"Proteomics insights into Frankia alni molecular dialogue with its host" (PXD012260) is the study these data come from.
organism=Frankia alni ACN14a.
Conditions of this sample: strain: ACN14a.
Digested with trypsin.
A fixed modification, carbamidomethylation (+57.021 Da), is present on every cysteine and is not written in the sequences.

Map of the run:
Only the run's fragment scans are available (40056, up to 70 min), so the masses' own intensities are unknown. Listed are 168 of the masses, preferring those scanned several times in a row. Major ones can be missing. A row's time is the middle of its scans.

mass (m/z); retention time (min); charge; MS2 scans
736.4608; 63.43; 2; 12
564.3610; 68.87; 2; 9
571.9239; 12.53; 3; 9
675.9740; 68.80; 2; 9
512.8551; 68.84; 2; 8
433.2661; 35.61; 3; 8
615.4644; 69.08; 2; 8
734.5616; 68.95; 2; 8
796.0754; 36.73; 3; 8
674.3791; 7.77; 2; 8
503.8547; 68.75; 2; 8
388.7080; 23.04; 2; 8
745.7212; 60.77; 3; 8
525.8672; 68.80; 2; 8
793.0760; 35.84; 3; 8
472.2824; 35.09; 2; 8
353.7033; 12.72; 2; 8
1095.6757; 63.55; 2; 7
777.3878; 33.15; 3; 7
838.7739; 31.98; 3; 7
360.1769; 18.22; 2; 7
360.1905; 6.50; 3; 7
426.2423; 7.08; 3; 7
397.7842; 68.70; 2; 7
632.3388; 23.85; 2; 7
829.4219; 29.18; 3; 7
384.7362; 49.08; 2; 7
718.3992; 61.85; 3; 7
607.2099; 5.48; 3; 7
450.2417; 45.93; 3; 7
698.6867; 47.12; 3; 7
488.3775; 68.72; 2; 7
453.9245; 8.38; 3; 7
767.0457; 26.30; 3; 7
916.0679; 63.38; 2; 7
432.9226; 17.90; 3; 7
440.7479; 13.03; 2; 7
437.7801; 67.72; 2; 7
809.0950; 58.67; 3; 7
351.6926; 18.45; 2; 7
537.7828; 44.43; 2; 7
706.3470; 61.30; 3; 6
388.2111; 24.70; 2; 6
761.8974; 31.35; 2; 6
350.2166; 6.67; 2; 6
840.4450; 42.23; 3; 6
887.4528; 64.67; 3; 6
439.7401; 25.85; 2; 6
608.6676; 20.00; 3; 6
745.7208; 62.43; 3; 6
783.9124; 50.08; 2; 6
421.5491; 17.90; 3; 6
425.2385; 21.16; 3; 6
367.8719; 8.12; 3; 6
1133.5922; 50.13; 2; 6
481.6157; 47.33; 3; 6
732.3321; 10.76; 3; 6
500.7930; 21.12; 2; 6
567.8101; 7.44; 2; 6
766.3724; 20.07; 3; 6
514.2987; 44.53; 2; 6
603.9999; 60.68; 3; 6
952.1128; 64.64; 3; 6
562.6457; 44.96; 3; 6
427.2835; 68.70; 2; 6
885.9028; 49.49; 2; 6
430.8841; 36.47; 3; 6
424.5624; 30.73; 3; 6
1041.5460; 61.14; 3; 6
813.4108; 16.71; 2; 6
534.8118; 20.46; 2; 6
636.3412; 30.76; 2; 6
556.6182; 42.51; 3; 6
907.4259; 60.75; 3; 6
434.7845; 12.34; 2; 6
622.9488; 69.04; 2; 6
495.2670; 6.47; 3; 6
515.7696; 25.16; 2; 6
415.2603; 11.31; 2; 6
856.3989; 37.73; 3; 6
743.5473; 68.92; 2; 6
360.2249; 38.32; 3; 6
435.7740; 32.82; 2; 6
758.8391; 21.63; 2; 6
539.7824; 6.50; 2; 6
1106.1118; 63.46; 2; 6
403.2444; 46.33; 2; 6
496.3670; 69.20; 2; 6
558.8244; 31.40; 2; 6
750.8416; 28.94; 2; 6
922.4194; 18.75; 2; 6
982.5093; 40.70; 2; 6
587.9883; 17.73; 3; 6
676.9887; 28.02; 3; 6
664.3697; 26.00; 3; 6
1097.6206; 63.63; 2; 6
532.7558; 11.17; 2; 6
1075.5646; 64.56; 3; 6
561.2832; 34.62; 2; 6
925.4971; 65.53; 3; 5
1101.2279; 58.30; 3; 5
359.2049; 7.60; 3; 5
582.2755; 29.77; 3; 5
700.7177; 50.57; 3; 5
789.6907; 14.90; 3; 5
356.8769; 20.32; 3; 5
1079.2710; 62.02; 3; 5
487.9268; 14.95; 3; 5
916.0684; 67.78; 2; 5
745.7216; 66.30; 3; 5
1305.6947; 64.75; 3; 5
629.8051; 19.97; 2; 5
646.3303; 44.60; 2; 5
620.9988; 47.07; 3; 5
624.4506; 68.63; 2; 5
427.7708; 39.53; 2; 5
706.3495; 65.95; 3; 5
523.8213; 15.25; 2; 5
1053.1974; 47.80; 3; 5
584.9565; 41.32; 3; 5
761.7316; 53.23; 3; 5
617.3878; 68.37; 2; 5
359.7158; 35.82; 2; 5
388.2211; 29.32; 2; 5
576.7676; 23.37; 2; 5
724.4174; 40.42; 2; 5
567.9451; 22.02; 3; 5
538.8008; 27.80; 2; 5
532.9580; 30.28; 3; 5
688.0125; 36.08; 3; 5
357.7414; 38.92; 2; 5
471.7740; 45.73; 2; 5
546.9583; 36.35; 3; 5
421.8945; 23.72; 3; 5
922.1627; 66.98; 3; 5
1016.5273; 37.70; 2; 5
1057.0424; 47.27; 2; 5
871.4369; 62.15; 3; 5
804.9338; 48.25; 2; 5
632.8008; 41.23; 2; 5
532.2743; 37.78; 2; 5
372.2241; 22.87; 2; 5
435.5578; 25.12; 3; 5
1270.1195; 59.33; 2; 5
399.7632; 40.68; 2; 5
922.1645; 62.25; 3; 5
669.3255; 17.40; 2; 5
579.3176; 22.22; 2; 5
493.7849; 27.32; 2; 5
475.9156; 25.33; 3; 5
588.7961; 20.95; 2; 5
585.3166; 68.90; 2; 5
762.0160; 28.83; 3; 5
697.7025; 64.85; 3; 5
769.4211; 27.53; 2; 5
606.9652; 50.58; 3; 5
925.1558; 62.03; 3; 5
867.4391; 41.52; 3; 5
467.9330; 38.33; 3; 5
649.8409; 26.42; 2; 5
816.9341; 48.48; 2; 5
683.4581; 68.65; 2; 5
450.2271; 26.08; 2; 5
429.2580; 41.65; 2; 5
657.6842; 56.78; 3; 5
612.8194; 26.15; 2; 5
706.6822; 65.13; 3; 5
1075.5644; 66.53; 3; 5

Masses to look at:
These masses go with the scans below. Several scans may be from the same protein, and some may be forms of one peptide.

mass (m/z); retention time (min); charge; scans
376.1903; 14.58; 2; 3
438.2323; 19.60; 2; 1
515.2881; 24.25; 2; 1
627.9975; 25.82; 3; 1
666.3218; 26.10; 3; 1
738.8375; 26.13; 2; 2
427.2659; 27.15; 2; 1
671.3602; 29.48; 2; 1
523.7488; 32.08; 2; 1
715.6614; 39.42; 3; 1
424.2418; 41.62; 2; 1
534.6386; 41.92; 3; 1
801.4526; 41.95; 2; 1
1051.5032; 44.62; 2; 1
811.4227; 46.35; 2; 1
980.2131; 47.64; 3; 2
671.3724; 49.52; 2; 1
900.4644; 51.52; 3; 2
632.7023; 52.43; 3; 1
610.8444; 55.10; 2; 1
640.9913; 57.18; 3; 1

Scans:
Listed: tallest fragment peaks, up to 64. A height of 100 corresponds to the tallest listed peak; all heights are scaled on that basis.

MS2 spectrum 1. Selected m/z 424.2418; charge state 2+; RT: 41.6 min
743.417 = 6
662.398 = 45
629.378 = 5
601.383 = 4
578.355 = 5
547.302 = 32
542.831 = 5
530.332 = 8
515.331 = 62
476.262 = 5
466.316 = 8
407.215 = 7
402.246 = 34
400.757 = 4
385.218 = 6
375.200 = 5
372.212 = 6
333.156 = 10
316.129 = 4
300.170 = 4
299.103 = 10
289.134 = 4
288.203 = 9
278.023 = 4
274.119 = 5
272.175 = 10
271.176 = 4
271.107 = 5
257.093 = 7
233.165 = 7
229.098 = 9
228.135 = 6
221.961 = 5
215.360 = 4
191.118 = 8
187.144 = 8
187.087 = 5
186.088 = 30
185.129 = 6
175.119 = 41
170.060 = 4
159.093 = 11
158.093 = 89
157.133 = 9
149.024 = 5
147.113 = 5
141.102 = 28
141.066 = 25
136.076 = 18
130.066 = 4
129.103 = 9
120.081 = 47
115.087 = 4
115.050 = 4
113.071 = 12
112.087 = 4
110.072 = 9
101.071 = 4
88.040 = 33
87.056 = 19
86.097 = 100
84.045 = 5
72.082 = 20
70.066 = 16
Best hit: NAFLNLR [confident]
From: Formyl-CoA transferase (FRAAL0723, Q0RSR3)
Fragment matches:
| m/z | ion |
|---|---|
| 175.119 | y1 |
| 288.203 | y2 |
| 402.246 | y3 |
| 515.331 | y4 |
| 662.398 | y5 |
| 186.088 | b2 |
| 333.156 | b3 |
| 271.176 | y2-NH3 |
| 385.218 | y3-NH3 |
| 316.129 | b3-NH3 |
| 87.056 | a1 |
| 158.093 | a2 |
| 228.135 | int(LN) |
| 375.200 | int(FLN) |
| 86.097 | imm(L/I) |
| 112.087 | imm(R-NH3) |
| 120.081 | imm(F) |

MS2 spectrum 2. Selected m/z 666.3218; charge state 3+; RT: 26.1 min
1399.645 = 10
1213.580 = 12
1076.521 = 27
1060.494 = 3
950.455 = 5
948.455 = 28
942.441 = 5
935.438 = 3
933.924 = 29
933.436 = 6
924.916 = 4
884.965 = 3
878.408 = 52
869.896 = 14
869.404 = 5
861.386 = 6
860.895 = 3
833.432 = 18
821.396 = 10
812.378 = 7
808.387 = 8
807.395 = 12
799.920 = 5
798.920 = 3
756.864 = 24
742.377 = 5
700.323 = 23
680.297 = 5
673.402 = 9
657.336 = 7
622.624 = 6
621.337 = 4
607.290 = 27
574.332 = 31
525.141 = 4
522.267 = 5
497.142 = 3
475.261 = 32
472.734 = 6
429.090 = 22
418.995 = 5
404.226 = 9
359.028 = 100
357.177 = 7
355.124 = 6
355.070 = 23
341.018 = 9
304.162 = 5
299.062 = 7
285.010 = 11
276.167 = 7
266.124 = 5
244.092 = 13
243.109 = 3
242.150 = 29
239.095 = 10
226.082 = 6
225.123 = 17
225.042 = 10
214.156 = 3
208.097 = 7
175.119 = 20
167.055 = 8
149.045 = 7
Best hit: IQNELGEHQDCVVAQTR [confident]
From: CHAD domain-containing protein (FRAAL2447, Q0RN00)
Fragment matches:
| m/z | ion |
|---|---|
| 175.119 | y1 |
| 276.167 | y2 |
| 404.226 | y3 |
| 475.261 | y4 |
| 574.332 | y5 |
| 673.402 | y6 |
| 833.432 | y7 |
| 948.455 | y8 |
| 1076.521 | y9 |
| 1213.580 | y10 |
| 607.290 | y10++ |
| 1399.645 | y12 |
| 700.323 | y12++ |
| 756.864 | y13++ |
| 821.396 | y14++ |
| 878.408 | y15++ |
| 942.441 | y16++ |
| 242.150 | b2 |
| 812.378 | y14-H2O++ |
| 869.404 | y15-H2O++ |
| 869.896 | y15-NH3++ |
| 933.436 | y16-H2O++ |
| 933.924 | y16-NH3++ |
| 225.123 | b2-NH3 |
| 214.156 | a2 |
| 226.082 | int(NE-H2O) |
| 243.109 | int(QN) |
| 244.092 | int(NE) |
| 266.124 | int(HQ) |
| 357.177 | int(NEL) |

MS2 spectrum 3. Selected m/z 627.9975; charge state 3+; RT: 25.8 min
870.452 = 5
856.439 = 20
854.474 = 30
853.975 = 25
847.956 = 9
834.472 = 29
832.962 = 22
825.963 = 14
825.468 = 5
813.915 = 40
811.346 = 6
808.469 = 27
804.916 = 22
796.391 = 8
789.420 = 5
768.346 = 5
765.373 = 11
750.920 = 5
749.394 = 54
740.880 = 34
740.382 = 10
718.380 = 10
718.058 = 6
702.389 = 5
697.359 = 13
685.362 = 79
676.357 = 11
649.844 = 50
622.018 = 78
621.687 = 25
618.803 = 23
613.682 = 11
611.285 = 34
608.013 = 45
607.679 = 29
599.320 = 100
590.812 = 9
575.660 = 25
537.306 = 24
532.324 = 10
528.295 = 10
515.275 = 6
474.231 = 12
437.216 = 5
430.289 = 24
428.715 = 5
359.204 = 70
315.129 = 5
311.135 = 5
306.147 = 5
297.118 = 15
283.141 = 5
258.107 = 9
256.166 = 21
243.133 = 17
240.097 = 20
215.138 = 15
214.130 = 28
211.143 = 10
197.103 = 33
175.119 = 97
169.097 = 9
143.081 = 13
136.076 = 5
Best hit: AALEQATPAGSATAPDVRR [fairly confident]
From: DUF35 domain-containing protein (FRAAL3516, Q0RK01)
Fragment matches:
| m/z | ion |
|---|---|
| 175.119 | y1 |
| 430.289 | y3 |
| 515.275 | y10++ |
| 599.320 | y12++ |
| 649.844 | y13++ |
| 749.394 | y15++ |
| 813.915 | y16++ |
| 870.452 | y17++ |
| 143.081 | b2 |
| 256.166 | b3 |
| 590.812 | y12-NH3++ |
| 676.357 | y14-H2O++ |
| 740.382 | y15-H2O++ |
| 740.880 | y15-NH3++ |
| 804.916 | y16-H2O++ |
| 765.373 | b8-NH3 |
| 169.097 | int(PA) |
| 215.138 | int(LE-CO) |
| 240.097 | int(EQ-H2O) |
| 243.133 | int(LE) |
| 258.107 | int(EQ) |

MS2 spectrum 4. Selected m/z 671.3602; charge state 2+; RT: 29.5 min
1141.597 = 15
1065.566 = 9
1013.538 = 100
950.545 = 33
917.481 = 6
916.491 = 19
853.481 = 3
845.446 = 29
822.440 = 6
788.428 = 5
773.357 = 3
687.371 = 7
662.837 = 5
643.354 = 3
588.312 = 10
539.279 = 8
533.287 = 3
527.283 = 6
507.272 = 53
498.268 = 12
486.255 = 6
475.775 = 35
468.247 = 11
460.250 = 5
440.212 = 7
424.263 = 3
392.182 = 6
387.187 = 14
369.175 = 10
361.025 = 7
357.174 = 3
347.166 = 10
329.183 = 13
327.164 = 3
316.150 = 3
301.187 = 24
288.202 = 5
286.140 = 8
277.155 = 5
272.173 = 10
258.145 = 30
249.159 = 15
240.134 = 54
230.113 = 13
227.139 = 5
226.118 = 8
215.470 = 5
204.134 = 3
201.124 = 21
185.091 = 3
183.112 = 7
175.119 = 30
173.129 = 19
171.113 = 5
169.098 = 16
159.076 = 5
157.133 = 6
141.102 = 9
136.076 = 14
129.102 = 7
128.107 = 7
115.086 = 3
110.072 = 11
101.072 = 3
Best hit: VTGAPAGTVQIGDR [confident]
From: DUF35 domain-containing protein (FRAAL3516, Q0RK01)
Fragment matches:
| m/z | ion |
|---|---|
| 175.119 | y1 |
| 347.166 | y3 |
| 460.250 | y4 |
| 588.312 | y5 |
| 687.371 | y6 |
| 788.428 | y7 |
| 845.446 | y8 |
| 916.491 | y9 |
| 1013.538 | y10 |
| 507.272 | y10++ |
| 1141.597 | y12 |
| 201.124 | b2 |
| 258.145 | b3 |
| 329.183 | b4 |
| 498.268 | y10-H2O++ |
| 183.112 | b2-H2O |
| 240.134 | b3-H2O |
| 173.129 | a2 |
| 301.187 | a4 |
| 141.102 | int(AP-CO) |
| 159.076 | int(TG) |
| 169.098 | int(AP) |
| 171.113 | int(IG) |
| 226.118 | int(GAP) |
| 230.113 | int(TGA) |
| 286.140 | int(IGD) |
| 327.164 | int(TGAP) |
| 101.072 | imm(Q) |

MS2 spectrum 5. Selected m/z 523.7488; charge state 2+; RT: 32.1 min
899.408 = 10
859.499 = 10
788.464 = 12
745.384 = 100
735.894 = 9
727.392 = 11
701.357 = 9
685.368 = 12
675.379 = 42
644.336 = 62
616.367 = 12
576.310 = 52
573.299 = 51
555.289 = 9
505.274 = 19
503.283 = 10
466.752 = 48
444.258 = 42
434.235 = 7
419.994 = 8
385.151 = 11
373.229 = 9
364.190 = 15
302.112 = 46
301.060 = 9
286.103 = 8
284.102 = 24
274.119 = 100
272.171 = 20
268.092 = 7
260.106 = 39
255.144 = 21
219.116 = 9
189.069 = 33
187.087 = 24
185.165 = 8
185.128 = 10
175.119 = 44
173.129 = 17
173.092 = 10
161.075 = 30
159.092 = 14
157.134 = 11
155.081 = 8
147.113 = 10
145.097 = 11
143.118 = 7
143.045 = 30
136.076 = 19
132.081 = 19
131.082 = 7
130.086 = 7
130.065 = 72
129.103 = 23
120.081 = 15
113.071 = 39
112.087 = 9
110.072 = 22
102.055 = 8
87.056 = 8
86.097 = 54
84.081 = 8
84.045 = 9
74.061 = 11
Best hit: DWTAEATPR [confident]
From: Secreted deacetylase (FRAAL1746, Q0RPY0)
Fragment matches:
| m/z | ion |
|---|---|
| 175.119 | y1 |
| 272.171 | y2 |
| 444.258 | y4 |
| 573.299 | y5 |
| 644.336 | y6 |
| 745.384 | y7 |
| 302.112 | b2 |
| 255.144 | y2-NH3 |
| 555.289 | y5-H2O |
| 364.190 | y7-H2O++ |
| 284.102 | b2-H2O |
| 385.151 | b3-H2O |
| 274.119 | a2 |
| 74.061 | imm(T) |
| 84.045 | imm(E-H2O) |
| 102.055 | imm(E) |
| 112.087 | imm(R-NH3) |
| 159.092 | imm(W) |

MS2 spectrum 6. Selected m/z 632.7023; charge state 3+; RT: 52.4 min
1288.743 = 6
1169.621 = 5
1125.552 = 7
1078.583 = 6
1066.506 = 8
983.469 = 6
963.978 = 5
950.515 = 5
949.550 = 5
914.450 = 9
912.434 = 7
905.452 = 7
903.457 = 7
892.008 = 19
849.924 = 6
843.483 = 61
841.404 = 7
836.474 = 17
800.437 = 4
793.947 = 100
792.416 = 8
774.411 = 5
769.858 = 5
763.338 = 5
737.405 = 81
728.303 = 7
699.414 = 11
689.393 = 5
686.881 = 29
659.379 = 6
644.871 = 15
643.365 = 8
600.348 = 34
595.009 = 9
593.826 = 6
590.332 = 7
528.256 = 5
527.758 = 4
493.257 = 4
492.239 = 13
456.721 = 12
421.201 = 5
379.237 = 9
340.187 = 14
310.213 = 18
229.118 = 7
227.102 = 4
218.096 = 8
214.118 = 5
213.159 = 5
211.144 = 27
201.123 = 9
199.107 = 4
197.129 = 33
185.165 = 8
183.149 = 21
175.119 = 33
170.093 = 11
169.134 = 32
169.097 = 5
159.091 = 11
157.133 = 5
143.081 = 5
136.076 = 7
Best hit: LPVITSVSNLDREALIR [confident]
From: ATP-dependent Clp protease ATP-binding subunit ClpX (clpX, Q0RPH1)
Fragment matches:
| m/z | ion |
|---|---|
| 175.119 | y1 |
| 379.237 | y6++ |
| 593.826 | y10++ |
| 643.365 | y11++ |
| 686.881 | y12++ |
| 737.405 | y13++ |
| 793.947 | y14++ |
| 843.483 | y15++ |
| 892.008 | y16++ |
| 595.009 | y16+++ |
| 211.144 | b2 |
| 310.213 | b3 |
| 1169.621 | y10-NH3 |
| 183.149 | a2 |
| 169.134 | int(PV-CO) |
| 185.165 | int(VI-CO) |
| 197.129 | int(PV) |
| 201.123 | int(LD-CO) |
| 213.159 | int(VI) |
| 229.118 | int(LD) |

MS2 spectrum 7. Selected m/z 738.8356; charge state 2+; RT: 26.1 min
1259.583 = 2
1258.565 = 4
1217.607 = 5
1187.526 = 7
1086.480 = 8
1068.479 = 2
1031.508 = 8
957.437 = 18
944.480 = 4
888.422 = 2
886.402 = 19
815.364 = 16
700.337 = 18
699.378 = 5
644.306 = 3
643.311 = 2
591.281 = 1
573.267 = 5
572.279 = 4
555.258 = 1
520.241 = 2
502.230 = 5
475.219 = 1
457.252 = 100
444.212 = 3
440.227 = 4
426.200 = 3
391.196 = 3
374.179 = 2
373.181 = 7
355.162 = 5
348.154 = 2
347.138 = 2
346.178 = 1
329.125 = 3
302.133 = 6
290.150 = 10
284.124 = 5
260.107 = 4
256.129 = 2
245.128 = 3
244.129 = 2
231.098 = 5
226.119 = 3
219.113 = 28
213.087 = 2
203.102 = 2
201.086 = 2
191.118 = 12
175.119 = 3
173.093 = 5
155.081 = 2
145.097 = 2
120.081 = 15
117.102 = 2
Best hit: FAATEAADGADPGARG [fairly confident]
From: Clp R domain-containing protein (FRAAL0118, Q0RUE2)
Fragment matches:
| m/z | ion |
|---|---|
| 457.252 | y5 |
| 572.279 | y6 |
| 643.311 | y7 |
| 700.337 | y8 |
| 815.364 | y9 |
| 886.402 | y10 |
| 957.437 | y11 |
| 1086.480 | y12 |
| 1187.526 | y13 |
| 1258.565 | y14 |
| 219.113 | b2 |
| 290.150 | b3 |
| 391.196 | b4 |
| 520.241 | b5 |
| 591.281 | b6 |
| 440.227 | y5-NH3 |
| 1068.479 | y12-H2O |
| 502.230 | b5-H2O |
| 573.267 | b6-H2O |
| 644.306 | b7-H2O |
| 191.118 | a2 |
| 145.097 | int(AT-CO) |
| 155.081 | int(PG) |
| 173.093 | int(AT) |
| 201.086 | int(EA) |
| 203.102 | int(TE-CO) |
| 213.087 | int(DP) |
| 226.119 | int(PGA) |
| 231.098 | int(TE) |
| 244.129 | int(AAT) |
| 284.124 | int(ADP) |
| 302.133 | int(ATE) |
| 120.081 | imm(F) |
Another precursor seems to contribute: VCSVSGSTPAENIR [z=2] - y1 175.119, b2 260.107, b3 347.138, y6 699.378, y9 944.480, y10 1031.508, y12 1217.607

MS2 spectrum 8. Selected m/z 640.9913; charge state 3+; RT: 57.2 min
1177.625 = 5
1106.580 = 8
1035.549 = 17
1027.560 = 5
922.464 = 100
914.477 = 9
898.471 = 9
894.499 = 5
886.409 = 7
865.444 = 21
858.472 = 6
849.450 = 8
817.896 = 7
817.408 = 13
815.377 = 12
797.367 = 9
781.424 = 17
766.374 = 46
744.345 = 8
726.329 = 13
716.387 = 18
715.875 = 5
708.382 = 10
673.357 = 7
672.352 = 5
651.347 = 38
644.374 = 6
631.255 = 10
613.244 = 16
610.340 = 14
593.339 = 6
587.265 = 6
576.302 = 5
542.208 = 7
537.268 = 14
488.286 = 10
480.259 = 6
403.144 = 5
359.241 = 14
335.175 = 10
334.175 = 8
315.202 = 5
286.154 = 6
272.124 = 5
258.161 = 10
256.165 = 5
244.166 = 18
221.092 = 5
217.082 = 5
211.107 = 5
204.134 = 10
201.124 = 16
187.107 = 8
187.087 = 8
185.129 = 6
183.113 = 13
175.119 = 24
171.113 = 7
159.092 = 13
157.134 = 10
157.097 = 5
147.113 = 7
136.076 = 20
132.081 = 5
Best hit: EVDTDALAAIGVDYEAIR [confident]
From: Clp R domain-containing protein (FRAAL0118, Q0RUE2)
Fragment matches:
| m/z | ion |
|---|---|
| 175.119 | y1 |
| 359.241 | y3 |
| 488.286 | y4 |
| 651.347 | y5 |
| 766.374 | y6 |
| 865.444 | y7 |
| 922.464 | y8 |
| 1035.549 | y9 |
| 1106.580 | y10 |
| 1177.625 | y11 |
| 631.255 | b6 |
| 744.345 | b7 |
| 815.377 | b8 |
| 886.409 | b9 |
| 211.107 | b2-H2O |
| 542.208 | b5-H2O |
| 613.244 | b6-H2O |
| 726.329 | b7-H2O |
| 797.367 | b8-H2O |
| 201.124 | a2 |
| 157.097 | int(GV) |
| 157.134 | int(AL-CO) |
| 171.113 | int(IG) |
| 185.129 | int(AL) |
| 217.082 | int(DT) |
| 256.165 | int(ALA) |
| 272.124 | int(GVD) |
| 403.144 | int(DTDA) |
| 136.076 | imm(Y) |

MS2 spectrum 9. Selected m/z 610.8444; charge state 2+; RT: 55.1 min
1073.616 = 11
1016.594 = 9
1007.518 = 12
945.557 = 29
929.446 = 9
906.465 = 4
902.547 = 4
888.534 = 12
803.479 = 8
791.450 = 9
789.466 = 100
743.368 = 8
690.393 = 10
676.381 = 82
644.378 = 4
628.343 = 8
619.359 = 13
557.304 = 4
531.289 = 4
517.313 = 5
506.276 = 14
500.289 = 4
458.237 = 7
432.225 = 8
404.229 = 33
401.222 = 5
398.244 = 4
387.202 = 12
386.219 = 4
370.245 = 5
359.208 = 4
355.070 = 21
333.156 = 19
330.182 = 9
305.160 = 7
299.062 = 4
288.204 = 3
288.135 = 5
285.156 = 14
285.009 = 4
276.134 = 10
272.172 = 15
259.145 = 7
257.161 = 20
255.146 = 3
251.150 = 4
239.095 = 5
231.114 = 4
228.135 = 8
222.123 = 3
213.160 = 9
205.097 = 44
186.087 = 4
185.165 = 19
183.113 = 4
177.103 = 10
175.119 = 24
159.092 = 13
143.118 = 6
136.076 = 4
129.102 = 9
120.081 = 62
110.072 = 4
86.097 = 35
Best hit: FGAGVLGLTMVR [confident]
From: Clp R domain-containing protein (FRAAL0118, Q0RUE2)
Fragment matches:
| m/z | ion |
|---|---|
| 175.119 | y1 |
| 506.276 | y4 |
| 619.359 | y5 |
| 676.381 | y6 |
| 789.466 | y7 |
| 888.534 | y8 |
| 945.557 | y9 |
| 1016.594 | y10 |
| 1073.616 | y11 |
| 205.097 | b2 |
| 276.134 | b3 |
| 333.156 | b4 |
| 432.225 | b5 |
| 257.161 | y2-NH3 |
| 330.182 | y6-NH3++ |
| 500.289 | y10-NH3++ |
| 177.103 | a2 |
| 305.160 | a4 |
| 404.229 | a5 |
| 185.165 | int(VL-CO) |
| 186.087 | int(GAG) |
| 213.160 | int(VL) |
| 228.135 | int(AGV) |
| 285.156 | int(GAGV) |
| 86.097 | imm(L/I) |
| 120.081 | imm(F) |
Another precursor seems to contribute: HLPVTAALVWDAVGEPR [z=3] - b2 251.150, y2 272.172, y4 458.237, y5 557.304, y6 628.343, b7 690.393, y7 743.368, b8 803.479, b9 902.547, y8 929.446

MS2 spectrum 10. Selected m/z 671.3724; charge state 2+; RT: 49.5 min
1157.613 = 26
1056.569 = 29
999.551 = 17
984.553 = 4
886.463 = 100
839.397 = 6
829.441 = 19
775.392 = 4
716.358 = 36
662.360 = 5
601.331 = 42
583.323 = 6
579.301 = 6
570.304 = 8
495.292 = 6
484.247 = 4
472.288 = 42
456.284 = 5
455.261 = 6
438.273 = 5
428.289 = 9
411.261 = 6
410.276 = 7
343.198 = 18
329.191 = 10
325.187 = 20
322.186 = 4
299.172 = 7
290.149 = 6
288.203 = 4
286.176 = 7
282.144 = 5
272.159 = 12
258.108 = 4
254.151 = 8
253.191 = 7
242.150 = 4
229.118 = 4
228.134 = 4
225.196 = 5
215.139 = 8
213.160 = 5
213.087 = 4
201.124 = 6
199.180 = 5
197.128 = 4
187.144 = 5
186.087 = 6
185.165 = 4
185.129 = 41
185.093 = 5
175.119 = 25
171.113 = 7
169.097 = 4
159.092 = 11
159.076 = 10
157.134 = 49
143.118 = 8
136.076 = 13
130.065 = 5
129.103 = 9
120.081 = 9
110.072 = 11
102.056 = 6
Best hit: ALTGLGLDEPSLR [confident]
From: Clp R domain-containing protein (FRAAL0118, Q0RUE2)
Fragment matches:
| m/z | ion |
|---|---|
| 175.119 | y1 |
| 288.203 | y2 |
| 472.288 | y4 |
| 601.331 | y5 |
| 716.358 | y6 |
| 829.441 | y7 |
| 886.463 | y8 |
| 999.551 | y9 |
| 1056.569 | y10 |
| 1157.613 | y11 |
| 185.129 | b2 |
| 286.176 | b3 |
| 343.198 | b4 |
| 456.284 | b5 |
| 455.261 | y4-NH3 |
| 583.323 | y5-H2O |
| 570.304 | y11-H2O++ |
| 325.187 | b4-H2O |
| 438.273 | b5-H2O |
| 495.292 | b6-H2O |
| 157.134 | a2 |
| 428.289 | a5 |
| 143.118 | int(GL-CO) |
| 159.076 | int(TG) |
| 171.113 | int(GL) |
| 185.093 | int(PS) |
| 187.144 | int(LT-CO) |
| 197.128 | int(LT-H2O) |
| 201.124 | int(SL) |
| 215.139 | int(LT) |
| 228.134 | int(GLG) |
| 229.118 | int(LD) |
| 254.151 | int(LTG-H2O) |
| 272.159 | int(LTG) |
| 102.056 | imm(E) |

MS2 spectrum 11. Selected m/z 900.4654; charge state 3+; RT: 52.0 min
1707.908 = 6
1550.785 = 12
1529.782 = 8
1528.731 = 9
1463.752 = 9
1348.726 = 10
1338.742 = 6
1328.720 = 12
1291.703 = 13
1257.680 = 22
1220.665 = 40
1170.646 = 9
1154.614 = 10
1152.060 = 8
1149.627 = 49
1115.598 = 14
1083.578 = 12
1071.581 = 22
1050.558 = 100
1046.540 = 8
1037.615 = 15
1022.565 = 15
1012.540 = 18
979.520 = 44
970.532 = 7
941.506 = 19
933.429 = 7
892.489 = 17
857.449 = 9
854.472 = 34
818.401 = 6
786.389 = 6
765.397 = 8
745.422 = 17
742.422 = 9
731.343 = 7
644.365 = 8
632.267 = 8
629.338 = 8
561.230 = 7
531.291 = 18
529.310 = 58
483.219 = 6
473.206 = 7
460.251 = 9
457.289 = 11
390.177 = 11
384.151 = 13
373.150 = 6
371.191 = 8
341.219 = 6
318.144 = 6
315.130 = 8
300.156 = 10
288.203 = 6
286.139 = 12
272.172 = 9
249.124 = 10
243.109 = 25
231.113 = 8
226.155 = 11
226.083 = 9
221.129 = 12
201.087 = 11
Best hit: no peptide assigned

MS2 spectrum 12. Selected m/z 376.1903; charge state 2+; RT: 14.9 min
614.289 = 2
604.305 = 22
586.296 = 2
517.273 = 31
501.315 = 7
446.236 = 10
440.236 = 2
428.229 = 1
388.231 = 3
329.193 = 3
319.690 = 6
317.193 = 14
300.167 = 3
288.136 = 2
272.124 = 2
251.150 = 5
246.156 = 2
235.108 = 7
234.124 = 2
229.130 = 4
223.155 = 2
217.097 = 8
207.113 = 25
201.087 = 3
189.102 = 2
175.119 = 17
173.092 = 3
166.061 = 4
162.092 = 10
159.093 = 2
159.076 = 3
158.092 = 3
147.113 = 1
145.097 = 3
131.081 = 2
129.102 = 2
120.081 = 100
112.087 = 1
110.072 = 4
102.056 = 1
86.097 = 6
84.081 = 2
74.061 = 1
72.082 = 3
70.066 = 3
Best hit: FSAEAAR [confident]
From: Clp R domain-containing protein (FRAAL0118, Q0RUE2)
Fragment matches:
| m/z | ion |
|---|---|
| 175.119 | y1 |
| 246.156 | y2 |
| 317.193 | y3 |
| 446.236 | y4 |
| 517.273 | y5 |
| 604.305 | y6 |
| 235.108 | b2 |
| 158.092 | y1-NH3 |
| 229.130 | y2-NH3 |
| 300.167 | y3-NH3 |
| 428.229 | y4-H2O |
| 586.296 | y6-H2O |
| 217.097 | b2-H2O |
| 288.136 | b3-H2O |
| 207.113 | a2 |
| 131.081 | int(SA-CO) |
| 159.076 | int(SA) |
| 173.092 | int(AE-CO) |
| 201.087 | int(AE) |
| 272.124 | int(AEA) |
| 102.056 | imm(E) |
| 112.087 | imm(R-NH3) |
| 120.081 | imm(F) |

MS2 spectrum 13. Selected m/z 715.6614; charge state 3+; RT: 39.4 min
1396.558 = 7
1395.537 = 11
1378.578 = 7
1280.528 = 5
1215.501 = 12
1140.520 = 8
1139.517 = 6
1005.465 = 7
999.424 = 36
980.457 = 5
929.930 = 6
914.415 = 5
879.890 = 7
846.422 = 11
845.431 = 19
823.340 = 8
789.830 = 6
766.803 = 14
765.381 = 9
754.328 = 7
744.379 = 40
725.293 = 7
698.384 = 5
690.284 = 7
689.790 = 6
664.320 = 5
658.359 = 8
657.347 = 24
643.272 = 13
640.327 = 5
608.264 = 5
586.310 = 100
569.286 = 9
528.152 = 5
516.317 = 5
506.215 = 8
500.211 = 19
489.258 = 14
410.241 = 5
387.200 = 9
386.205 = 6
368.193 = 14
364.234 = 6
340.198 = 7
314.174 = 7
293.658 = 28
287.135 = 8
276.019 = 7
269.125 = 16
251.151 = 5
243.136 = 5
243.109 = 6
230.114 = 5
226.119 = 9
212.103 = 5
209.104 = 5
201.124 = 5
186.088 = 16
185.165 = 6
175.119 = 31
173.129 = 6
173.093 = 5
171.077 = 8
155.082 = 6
Best hit: GGATVLLHDCDCTSAPGAWR via the M+1 peak [confident]
From: Secreted deacetylase (FRAAL1746, Q0RPY0)
Fragment matches:
| m/z | ion |
|---|---|
| 175.119 | y1 |
| 489.258 | y4 |
| 586.310 | y5 |
| 293.658 | y5++ |
| 657.347 | y6 |
| 744.379 | y7 |
| 845.431 | y8 |
| 1005.465 | y9 |
| 1280.528 | y11 |
| 1395.537 | y12 |
| 766.803 | y13++ |
| 823.340 | y14++ |
| 879.890 | y15++ |
| 186.088 | b3 |
| 287.135 | b4 |
| 386.205 | b5 |
| 1139.517 | b11 |
| 569.286 | y5-NH3 |
| 640.327 | y6-NH3 |
| 269.125 | b4-H2O |
| 368.193 | b5-H2O |
| 155.082 | int(PG) |
| 173.093 | int(AT) |
| 173.129 | int(TV-CO) |
| 201.124 | int(TV) |
| 212.103 | int(GAT-H2O) |
| 226.119 | int(APG) |
| 230.114 | int(GAT) |
| 251.151 | int(LH) |
| 364.234 | int(LLH) |
| 528.152 | int(HDCD) |
| 1140.520 | b11 M+1 |

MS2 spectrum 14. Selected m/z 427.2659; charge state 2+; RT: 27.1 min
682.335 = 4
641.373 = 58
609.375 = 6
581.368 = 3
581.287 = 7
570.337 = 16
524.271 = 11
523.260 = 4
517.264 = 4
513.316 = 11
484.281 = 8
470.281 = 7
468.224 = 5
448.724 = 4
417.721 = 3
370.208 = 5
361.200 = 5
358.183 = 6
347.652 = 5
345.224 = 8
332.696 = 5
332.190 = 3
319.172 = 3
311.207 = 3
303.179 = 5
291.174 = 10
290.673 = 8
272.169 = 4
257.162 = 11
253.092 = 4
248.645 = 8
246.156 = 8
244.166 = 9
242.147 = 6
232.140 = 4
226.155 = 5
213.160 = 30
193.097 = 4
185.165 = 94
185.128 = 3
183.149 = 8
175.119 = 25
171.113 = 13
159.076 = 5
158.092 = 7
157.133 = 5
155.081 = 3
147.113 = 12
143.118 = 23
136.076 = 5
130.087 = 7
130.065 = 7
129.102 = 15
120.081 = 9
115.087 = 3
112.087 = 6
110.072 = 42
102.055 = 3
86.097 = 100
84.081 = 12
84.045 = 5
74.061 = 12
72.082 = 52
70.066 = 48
Best hit: VIAGPIAGR [confident]
From: Formyl-CoA transferase (FRAAL0723, Q0RSR3)
Fragment matches:
| m/z | ion |
|---|---|
| 175.119 | y1 |
| 232.140 | y2 |
| 303.179 | y3 |
| 513.316 | y5 |
| 257.162 | y5++ |
| 570.337 | y6 |
| 641.373 | y7 |
| 213.160 | b2 |
| 158.092 | y1-NH3 |
| 248.645 | y5-NH3++ |
| 185.165 | a2 |
| 155.081 | int(GP) |
| 157.133 | int(IA-CO) |
| 185.128 | int(IA) |
| 70.066 | imm(P) |
| 72.082 | imm(V) |
| 86.097 | imm(L/I) |
| 112.087 | imm(R-NH3) |

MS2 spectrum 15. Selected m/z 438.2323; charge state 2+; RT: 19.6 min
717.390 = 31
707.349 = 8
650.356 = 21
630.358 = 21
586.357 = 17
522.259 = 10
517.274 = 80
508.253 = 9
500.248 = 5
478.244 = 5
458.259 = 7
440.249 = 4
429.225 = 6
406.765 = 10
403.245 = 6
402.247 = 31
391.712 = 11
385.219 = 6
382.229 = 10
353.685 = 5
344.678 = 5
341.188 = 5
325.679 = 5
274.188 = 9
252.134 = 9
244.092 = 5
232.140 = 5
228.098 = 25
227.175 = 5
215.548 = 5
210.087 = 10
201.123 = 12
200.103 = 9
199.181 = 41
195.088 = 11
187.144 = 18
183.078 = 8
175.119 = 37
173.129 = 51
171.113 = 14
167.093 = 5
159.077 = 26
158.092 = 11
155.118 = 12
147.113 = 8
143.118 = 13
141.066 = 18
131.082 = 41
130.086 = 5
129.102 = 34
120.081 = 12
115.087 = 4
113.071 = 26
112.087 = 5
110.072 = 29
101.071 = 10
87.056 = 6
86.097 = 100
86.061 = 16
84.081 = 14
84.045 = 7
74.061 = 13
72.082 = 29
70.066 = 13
Best hit: GTSLDQVR [confident]
From: Clp R domain-containing protein (FRAAL0118, Q0RUE2)
Fragment matches:
| m/z | ion |
|---|---|
| 175.119 | y1 |
| 274.188 | y2 |
| 402.247 | y3 |
| 517.274 | y4 |
| 630.358 | y5 |
| 717.390 | y6 |
| 159.077 | b2 |
| 158.092 | y1-NH3 |
| 385.219 | y3-NH3 |
| 500.248 | y4-NH3 |
| 141.066 | b2-H2O |
| 228.098 | b3-H2O |
| 131.082 | a2 |
| 429.225 | precursor-H2O++ |
| 173.129 | int(SL-CO) |
| 201.123 | int(SL) |
| 244.092 | int(DQ) |
| 72.082 | imm(V) |
| 74.061 | imm(T) |
| 84.045 | imm(Q-NH3) |
| 86.097 | imm(L/I) |
| 101.071 | imm(Q) |
| 112.087 | imm(R-NH3) |

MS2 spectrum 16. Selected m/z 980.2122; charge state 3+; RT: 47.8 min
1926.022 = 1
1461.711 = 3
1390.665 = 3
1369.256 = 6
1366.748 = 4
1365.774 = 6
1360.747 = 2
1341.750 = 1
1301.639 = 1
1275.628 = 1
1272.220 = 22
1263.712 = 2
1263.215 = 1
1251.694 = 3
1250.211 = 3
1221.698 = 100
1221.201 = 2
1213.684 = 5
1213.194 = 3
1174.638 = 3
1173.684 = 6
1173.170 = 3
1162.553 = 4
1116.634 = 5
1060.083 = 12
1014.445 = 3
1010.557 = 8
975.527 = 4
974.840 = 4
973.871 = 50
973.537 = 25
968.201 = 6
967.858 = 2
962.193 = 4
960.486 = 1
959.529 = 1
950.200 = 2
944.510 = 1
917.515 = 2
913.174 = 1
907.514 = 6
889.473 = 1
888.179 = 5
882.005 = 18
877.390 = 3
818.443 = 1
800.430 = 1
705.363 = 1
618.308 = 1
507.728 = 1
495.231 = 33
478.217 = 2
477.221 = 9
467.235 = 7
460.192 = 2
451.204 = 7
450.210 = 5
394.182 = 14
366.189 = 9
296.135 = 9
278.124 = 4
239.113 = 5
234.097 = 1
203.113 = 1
Best hit: not identified

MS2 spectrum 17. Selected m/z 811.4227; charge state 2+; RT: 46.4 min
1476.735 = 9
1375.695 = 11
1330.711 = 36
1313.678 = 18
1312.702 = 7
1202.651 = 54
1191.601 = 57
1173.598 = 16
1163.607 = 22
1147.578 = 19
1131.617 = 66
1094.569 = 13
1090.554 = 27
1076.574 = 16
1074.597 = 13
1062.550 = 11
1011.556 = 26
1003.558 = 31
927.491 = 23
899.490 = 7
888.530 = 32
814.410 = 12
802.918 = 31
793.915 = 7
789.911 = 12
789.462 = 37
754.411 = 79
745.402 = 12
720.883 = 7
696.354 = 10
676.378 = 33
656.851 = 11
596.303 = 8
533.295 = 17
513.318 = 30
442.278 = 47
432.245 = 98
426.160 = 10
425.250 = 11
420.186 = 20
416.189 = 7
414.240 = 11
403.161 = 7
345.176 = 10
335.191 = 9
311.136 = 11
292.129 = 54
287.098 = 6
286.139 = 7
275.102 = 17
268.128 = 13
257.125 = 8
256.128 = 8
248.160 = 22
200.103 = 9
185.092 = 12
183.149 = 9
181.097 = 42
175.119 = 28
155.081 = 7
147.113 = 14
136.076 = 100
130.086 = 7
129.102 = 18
Best hit: YQQAGADVLYAPGLR [confident]
From: Carboxyvinyl-carboxyphosphonate phosphorylmutase (FRAAL1747, Q0RPX9)
Fragment matches:
| m/z | ion |
|---|---|
| 175.119 | y1 |
| 442.278 | y4 |
| 513.318 | y5 |
| 676.378 | y6 |
| 789.462 | y7 |
| 888.530 | y8 |
| 1003.558 | y9 |
| 1074.597 | y10 |
| 1131.617 | y11 |
| 1202.651 | y12 |
| 1330.711 | y13 |
| 292.129 | b2 |
| 420.186 | b3 |
| 425.250 | y4-NH3 |
| 1312.702 | y13-H2O |
| 1313.678 | y13-NH3 |
| 656.851 | y13-H2O++ |
| 720.883 | y14-H2O++ |
| 275.102 | b2-NH3 |
| 403.161 | b3-NH3 |
| 155.081 | int(PG) |
| 200.103 | int(QA) |
| 257.125 | int(QQ) |
| 286.139 | int(ADV) |
| 136.076 | imm(Y) |

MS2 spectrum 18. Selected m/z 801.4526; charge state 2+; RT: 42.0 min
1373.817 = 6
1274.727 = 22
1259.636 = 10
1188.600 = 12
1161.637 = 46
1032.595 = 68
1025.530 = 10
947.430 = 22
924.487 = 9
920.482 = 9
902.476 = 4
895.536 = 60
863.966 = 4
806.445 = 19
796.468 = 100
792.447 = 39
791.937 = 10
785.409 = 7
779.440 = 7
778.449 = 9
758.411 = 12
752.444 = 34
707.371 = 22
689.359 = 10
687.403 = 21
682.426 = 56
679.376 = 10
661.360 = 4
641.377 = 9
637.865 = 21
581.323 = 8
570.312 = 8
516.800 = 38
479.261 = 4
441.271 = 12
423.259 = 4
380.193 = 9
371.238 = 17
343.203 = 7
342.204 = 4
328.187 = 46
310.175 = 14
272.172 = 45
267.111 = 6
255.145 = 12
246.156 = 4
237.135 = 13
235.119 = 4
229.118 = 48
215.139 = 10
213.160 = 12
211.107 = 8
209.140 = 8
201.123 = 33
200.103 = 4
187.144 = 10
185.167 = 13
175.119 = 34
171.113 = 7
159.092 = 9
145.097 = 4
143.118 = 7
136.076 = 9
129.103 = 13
Best hit: EVVLEHVNPTLVPR [confident]
From: ATP-dependent Clp protease ATP-binding subunit ClpX (clpX, Q0RPH1)
Fragment matches:
| m/z | ion |
|---|---|
| 175.119 | y1 |
| 272.172 | y2 |
| 371.238 | y3 |
| 682.426 | y6 |
| 796.468 | y7 |
| 895.536 | y8 |
| 1032.595 | y9 |
| 516.800 | y9++ |
| 1161.637 | y10 |
| 581.323 | y10++ |
| 1274.727 | y11 |
| 637.865 | y11++ |
| 687.403 | y12++ |
| 229.118 | b2 |
| 328.187 | b3 |
| 441.271 | b4 |
| 570.312 | b5 |
| 707.371 | b6 |
| 806.445 | b7 |
| 920.482 | b8 |
| 255.145 | y2-NH3 |
| 779.440 | y7-NH3 |
| 211.107 | b2-H2O |
| 310.175 | b3-H2O |
| 423.259 | b4-H2O |
| 689.359 | b6-H2O |
| 902.476 | b8-H2O |
| 201.123 | a2 |
| 679.376 | a6 |
| 778.449 | a7 |
| 792.447 | precursor-H2O++ |
| 185.167 | int(VL-CO) |
| 187.144 | int(TL-CO) |
| 209.140 | int(HV-CO) |
| 213.160 | int(VL) |
| 215.139 | int(TL) |
| 237.135 | int(HV) |
| 267.111 | int(EH) |
| 342.204 | int(VLE) |
| 380.193 | int(LEH) |
| 479.261 | int(VLEH) |

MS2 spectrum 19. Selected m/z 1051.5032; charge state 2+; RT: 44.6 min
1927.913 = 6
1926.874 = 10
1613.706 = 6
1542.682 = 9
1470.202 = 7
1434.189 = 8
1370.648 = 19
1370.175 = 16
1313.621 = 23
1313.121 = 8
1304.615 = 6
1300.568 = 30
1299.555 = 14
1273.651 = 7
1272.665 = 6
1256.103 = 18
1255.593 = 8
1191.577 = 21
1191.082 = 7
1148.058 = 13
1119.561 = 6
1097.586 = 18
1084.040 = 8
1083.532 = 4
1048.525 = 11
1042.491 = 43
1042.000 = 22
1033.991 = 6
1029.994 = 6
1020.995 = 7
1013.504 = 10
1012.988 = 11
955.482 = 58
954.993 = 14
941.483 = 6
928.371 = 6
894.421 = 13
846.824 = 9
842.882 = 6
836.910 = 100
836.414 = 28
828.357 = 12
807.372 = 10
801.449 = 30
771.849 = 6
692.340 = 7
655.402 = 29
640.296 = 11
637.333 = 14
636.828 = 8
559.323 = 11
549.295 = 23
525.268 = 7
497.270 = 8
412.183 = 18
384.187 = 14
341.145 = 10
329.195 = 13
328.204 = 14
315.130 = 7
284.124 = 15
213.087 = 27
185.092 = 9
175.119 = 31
Best hit: unknown

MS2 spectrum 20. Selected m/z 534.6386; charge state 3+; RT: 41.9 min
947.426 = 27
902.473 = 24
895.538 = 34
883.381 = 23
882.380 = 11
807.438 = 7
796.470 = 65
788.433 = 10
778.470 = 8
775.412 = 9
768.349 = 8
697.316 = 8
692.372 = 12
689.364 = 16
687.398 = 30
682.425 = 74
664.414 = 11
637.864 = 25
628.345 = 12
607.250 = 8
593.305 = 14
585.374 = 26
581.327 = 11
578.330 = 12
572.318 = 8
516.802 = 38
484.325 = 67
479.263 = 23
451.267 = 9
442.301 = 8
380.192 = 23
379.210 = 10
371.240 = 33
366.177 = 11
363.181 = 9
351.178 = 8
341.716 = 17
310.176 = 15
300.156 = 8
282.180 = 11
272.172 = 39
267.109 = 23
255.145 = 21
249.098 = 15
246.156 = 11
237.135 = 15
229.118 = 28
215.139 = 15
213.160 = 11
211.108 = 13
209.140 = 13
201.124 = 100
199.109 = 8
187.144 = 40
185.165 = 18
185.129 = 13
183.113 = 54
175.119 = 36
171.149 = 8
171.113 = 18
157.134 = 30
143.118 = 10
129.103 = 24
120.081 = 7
The same neutral mass as scan 18, at another charge and at about the same time. Recurring here: that scan's y3, y6, y7, y8, y9++, y10++, y11++ and y12++.
Best hit: EVVLEHVNPTLVPR [confident]
From: ATP-dependent Clp protease ATP-binding subunit ClpX (clpX, Q0RPH1)
Fragment matches:
| m/z | ion |
|---|---|
| 175.119 | y1 |
| 272.172 | y2 |
| 371.240 | y3 |
| 484.325 | y4 |
| 585.374 | y5 |
| 682.425 | y6 |
| 341.716 | y6++ |
| 796.470 | y7 |
| 895.538 | y8 |
| 516.802 | y9++ |
| 581.327 | y10++ |
| 637.864 | y11++ |
| 687.398 | y12++ |
| 229.118 | b2 |
| 255.145 | y2-NH3 |
| 664.414 | y6-H2O |
| 572.318 | y10-H2O++ |
| 211.108 | b2-H2O |
| 310.176 | b3-H2O |
| 689.364 | b6-H2O |
| 788.433 | b7-H2O |
| 902.473 | b8-H2O |
| 201.124 | a2 |
| 171.113 | int(PT-CO) |
| 185.165 | int(VL-CO) |
| 187.144 | int(TL-CO) |
| 199.109 | int(PT) |
| 209.140 | int(HV-CO) |
| 213.160 | int(VL) |
| 215.139 | int(TL) |
| 237.135 | int(HV) |
| 249.098 | int(EH-H2O) |
| 267.109 | int(EH) |
| 351.178 | int(HVN) |
| 366.177 | int(EHV) |
| 380.192 | int(LEH) |
| 479.263 | int(VLEH) |

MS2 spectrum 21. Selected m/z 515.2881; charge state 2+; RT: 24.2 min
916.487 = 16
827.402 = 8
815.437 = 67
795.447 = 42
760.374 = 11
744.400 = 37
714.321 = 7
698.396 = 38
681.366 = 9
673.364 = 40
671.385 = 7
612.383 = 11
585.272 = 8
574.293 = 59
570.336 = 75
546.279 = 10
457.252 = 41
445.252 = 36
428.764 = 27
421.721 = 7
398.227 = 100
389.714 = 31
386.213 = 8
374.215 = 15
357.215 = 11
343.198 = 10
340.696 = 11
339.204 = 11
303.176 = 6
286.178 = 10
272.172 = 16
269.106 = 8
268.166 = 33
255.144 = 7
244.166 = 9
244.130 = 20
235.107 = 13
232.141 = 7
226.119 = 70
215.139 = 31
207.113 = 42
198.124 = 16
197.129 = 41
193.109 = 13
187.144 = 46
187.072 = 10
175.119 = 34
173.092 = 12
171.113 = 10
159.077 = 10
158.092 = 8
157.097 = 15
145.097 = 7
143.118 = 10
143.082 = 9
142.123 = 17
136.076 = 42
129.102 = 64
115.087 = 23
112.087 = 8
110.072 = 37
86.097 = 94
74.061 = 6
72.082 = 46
Best hit: ITAAVEAAAGR [confident]
From: Carboxyvinyl-carboxyphosphonate phosphorylmutase (FRAAL1747, Q0RPX9)
Fragment matches:
| m/z | ion |
|---|---|
| 175.119 | y1 |
| 232.141 | y2 |
| 303.176 | y3 |
| 374.215 | y4 |
| 445.252 | y5 |
| 574.293 | y6 |
| 673.364 | y7 |
| 744.400 | y8 |
| 815.437 | y9 |
| 916.487 | y10 |
| 215.139 | b2 |
| 286.178 | b3 |
| 357.215 | b4 |
| 158.092 | y1-NH3 |
| 197.129 | b2-H2O |
| 268.166 | b3-H2O |
| 339.204 | b4-H2O |
| 187.144 | a2 |
| 115.087 | int(AA-CO) |
| 143.082 | int(AA) |
| 143.118 | int(AV-CO) |
| 145.097 | int(TA-CO) |
| 171.113 | int(AV) |
| 173.092 | int(TA) |
| 226.119 | int(TAA-H2O) |
| 244.130 | int(TAA) |
| 343.198 | int(TAAV) |
| 72.082 | imm(V) |
| 74.061 | imm(T) |
| 86.097 | imm(L/I) |
| 112.087 | imm(R-NH3) |

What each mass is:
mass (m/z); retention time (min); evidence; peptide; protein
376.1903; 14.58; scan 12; FSAEAAR; Clp R domain-containing protein (Q0RUE2)
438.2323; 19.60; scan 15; GTSLDQVR; Clp R domain-containing protein (Q0RUE2)
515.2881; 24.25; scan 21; ITAAVEAAAGR; Carboxyvinyl-carboxyphosphonate phosphorylmutase (Q0RPX9)
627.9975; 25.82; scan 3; AALEQATPAGSATAPDVRR; DUF35 domain-containing protein (Q0RK01)
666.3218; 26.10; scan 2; IQNELGEHQDCVVAQTR; CHAD domain-containing protein (Q0RN00)
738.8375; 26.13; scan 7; FAATEAADGADPGARG; Clp R domain-containing protein (Q0RUE2)
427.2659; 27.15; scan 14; VIAGPIAGR; Formyl-CoA transferase (Q0RSR3)
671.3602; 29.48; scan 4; VTGAPAGTVQIGDR; DUF35 domain-containing protein (Q0RK01)
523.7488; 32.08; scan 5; DWTAEATPR; Secreted deacetylase (Q0RPY0)
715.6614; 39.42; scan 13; GGATVLLHDCDCTSAPGAWR via the M+1 peak; Secreted deacetylase (Q0RPY0)
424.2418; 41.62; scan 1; NAFLNLR; Formyl-CoA transferase (Q0RSR3)
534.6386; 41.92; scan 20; EVVLEHVNPTLVPR; clpX
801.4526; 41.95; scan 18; EVVLEHVNPTLVPR; clpX
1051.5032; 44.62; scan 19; unlabelled; -
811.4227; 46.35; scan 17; YQQAGADVLYAPGLR; Carboxyvinyl-carboxyphosphonate phosphorylmutase (Q0RPX9)
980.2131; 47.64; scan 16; unlabelled; -
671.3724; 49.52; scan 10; ALTGLGLDEPSLR; Clp R domain-containing protein (Q0RUE2)
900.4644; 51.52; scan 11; unlabelled; -
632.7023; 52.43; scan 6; LPVITSVSNLDREALIR; clpX
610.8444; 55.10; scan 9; FGAGVLGLTMVR; Clp R domain-containing protein (Q0RUE2)
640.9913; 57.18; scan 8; EVDTDALAAIGVDYEAIR; Clp R domain-containing protein (Q0RUE2)

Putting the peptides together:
- Scans 1 and 14: 2 peptides of Formyl-CoA transferase (FRAAL0723, Q0RSR3). These scans cover residues 216-224 and 257-263 of its 464 residues.
- Scans 3 and 4: 2 peptides of DUF35 domain-containing protein (FRAAL3516, Q0RK01). These scans cover residues 38-56 and 361-374 of its 411 residues.
- Scans 5 and 13: 2 peptides of Secreted deacetylase (FRAAL1746, Q0RPY0). These scans cover residues 163-171 and 183-202 of its 233 residues.
- Scans 6, 18 and 20: 2 peptides of ATP-dependent Clp protease ATP-binding subunit ClpX (clpX, Q0RPH1). These scans cover residues 312-328 and 405-418 of its 432 residues.
- Scans 7, 8, 9, 10, 12 and 15: 6 peptides of Clp R domain-containing protein (FRAAL0118, Q0RUE2). These scans cover residues 47-59, 74-91, 98-109, 128-134 and 176-199 of its 199 residues.
- Scans 17 and 21: 2 peptides of Carboxyvinyl-carboxyphosphonate phosphorylmutase (FRAAL1747, Q0RPX9). These scans cover residues 136-146 and 173-187 of its 268 residues.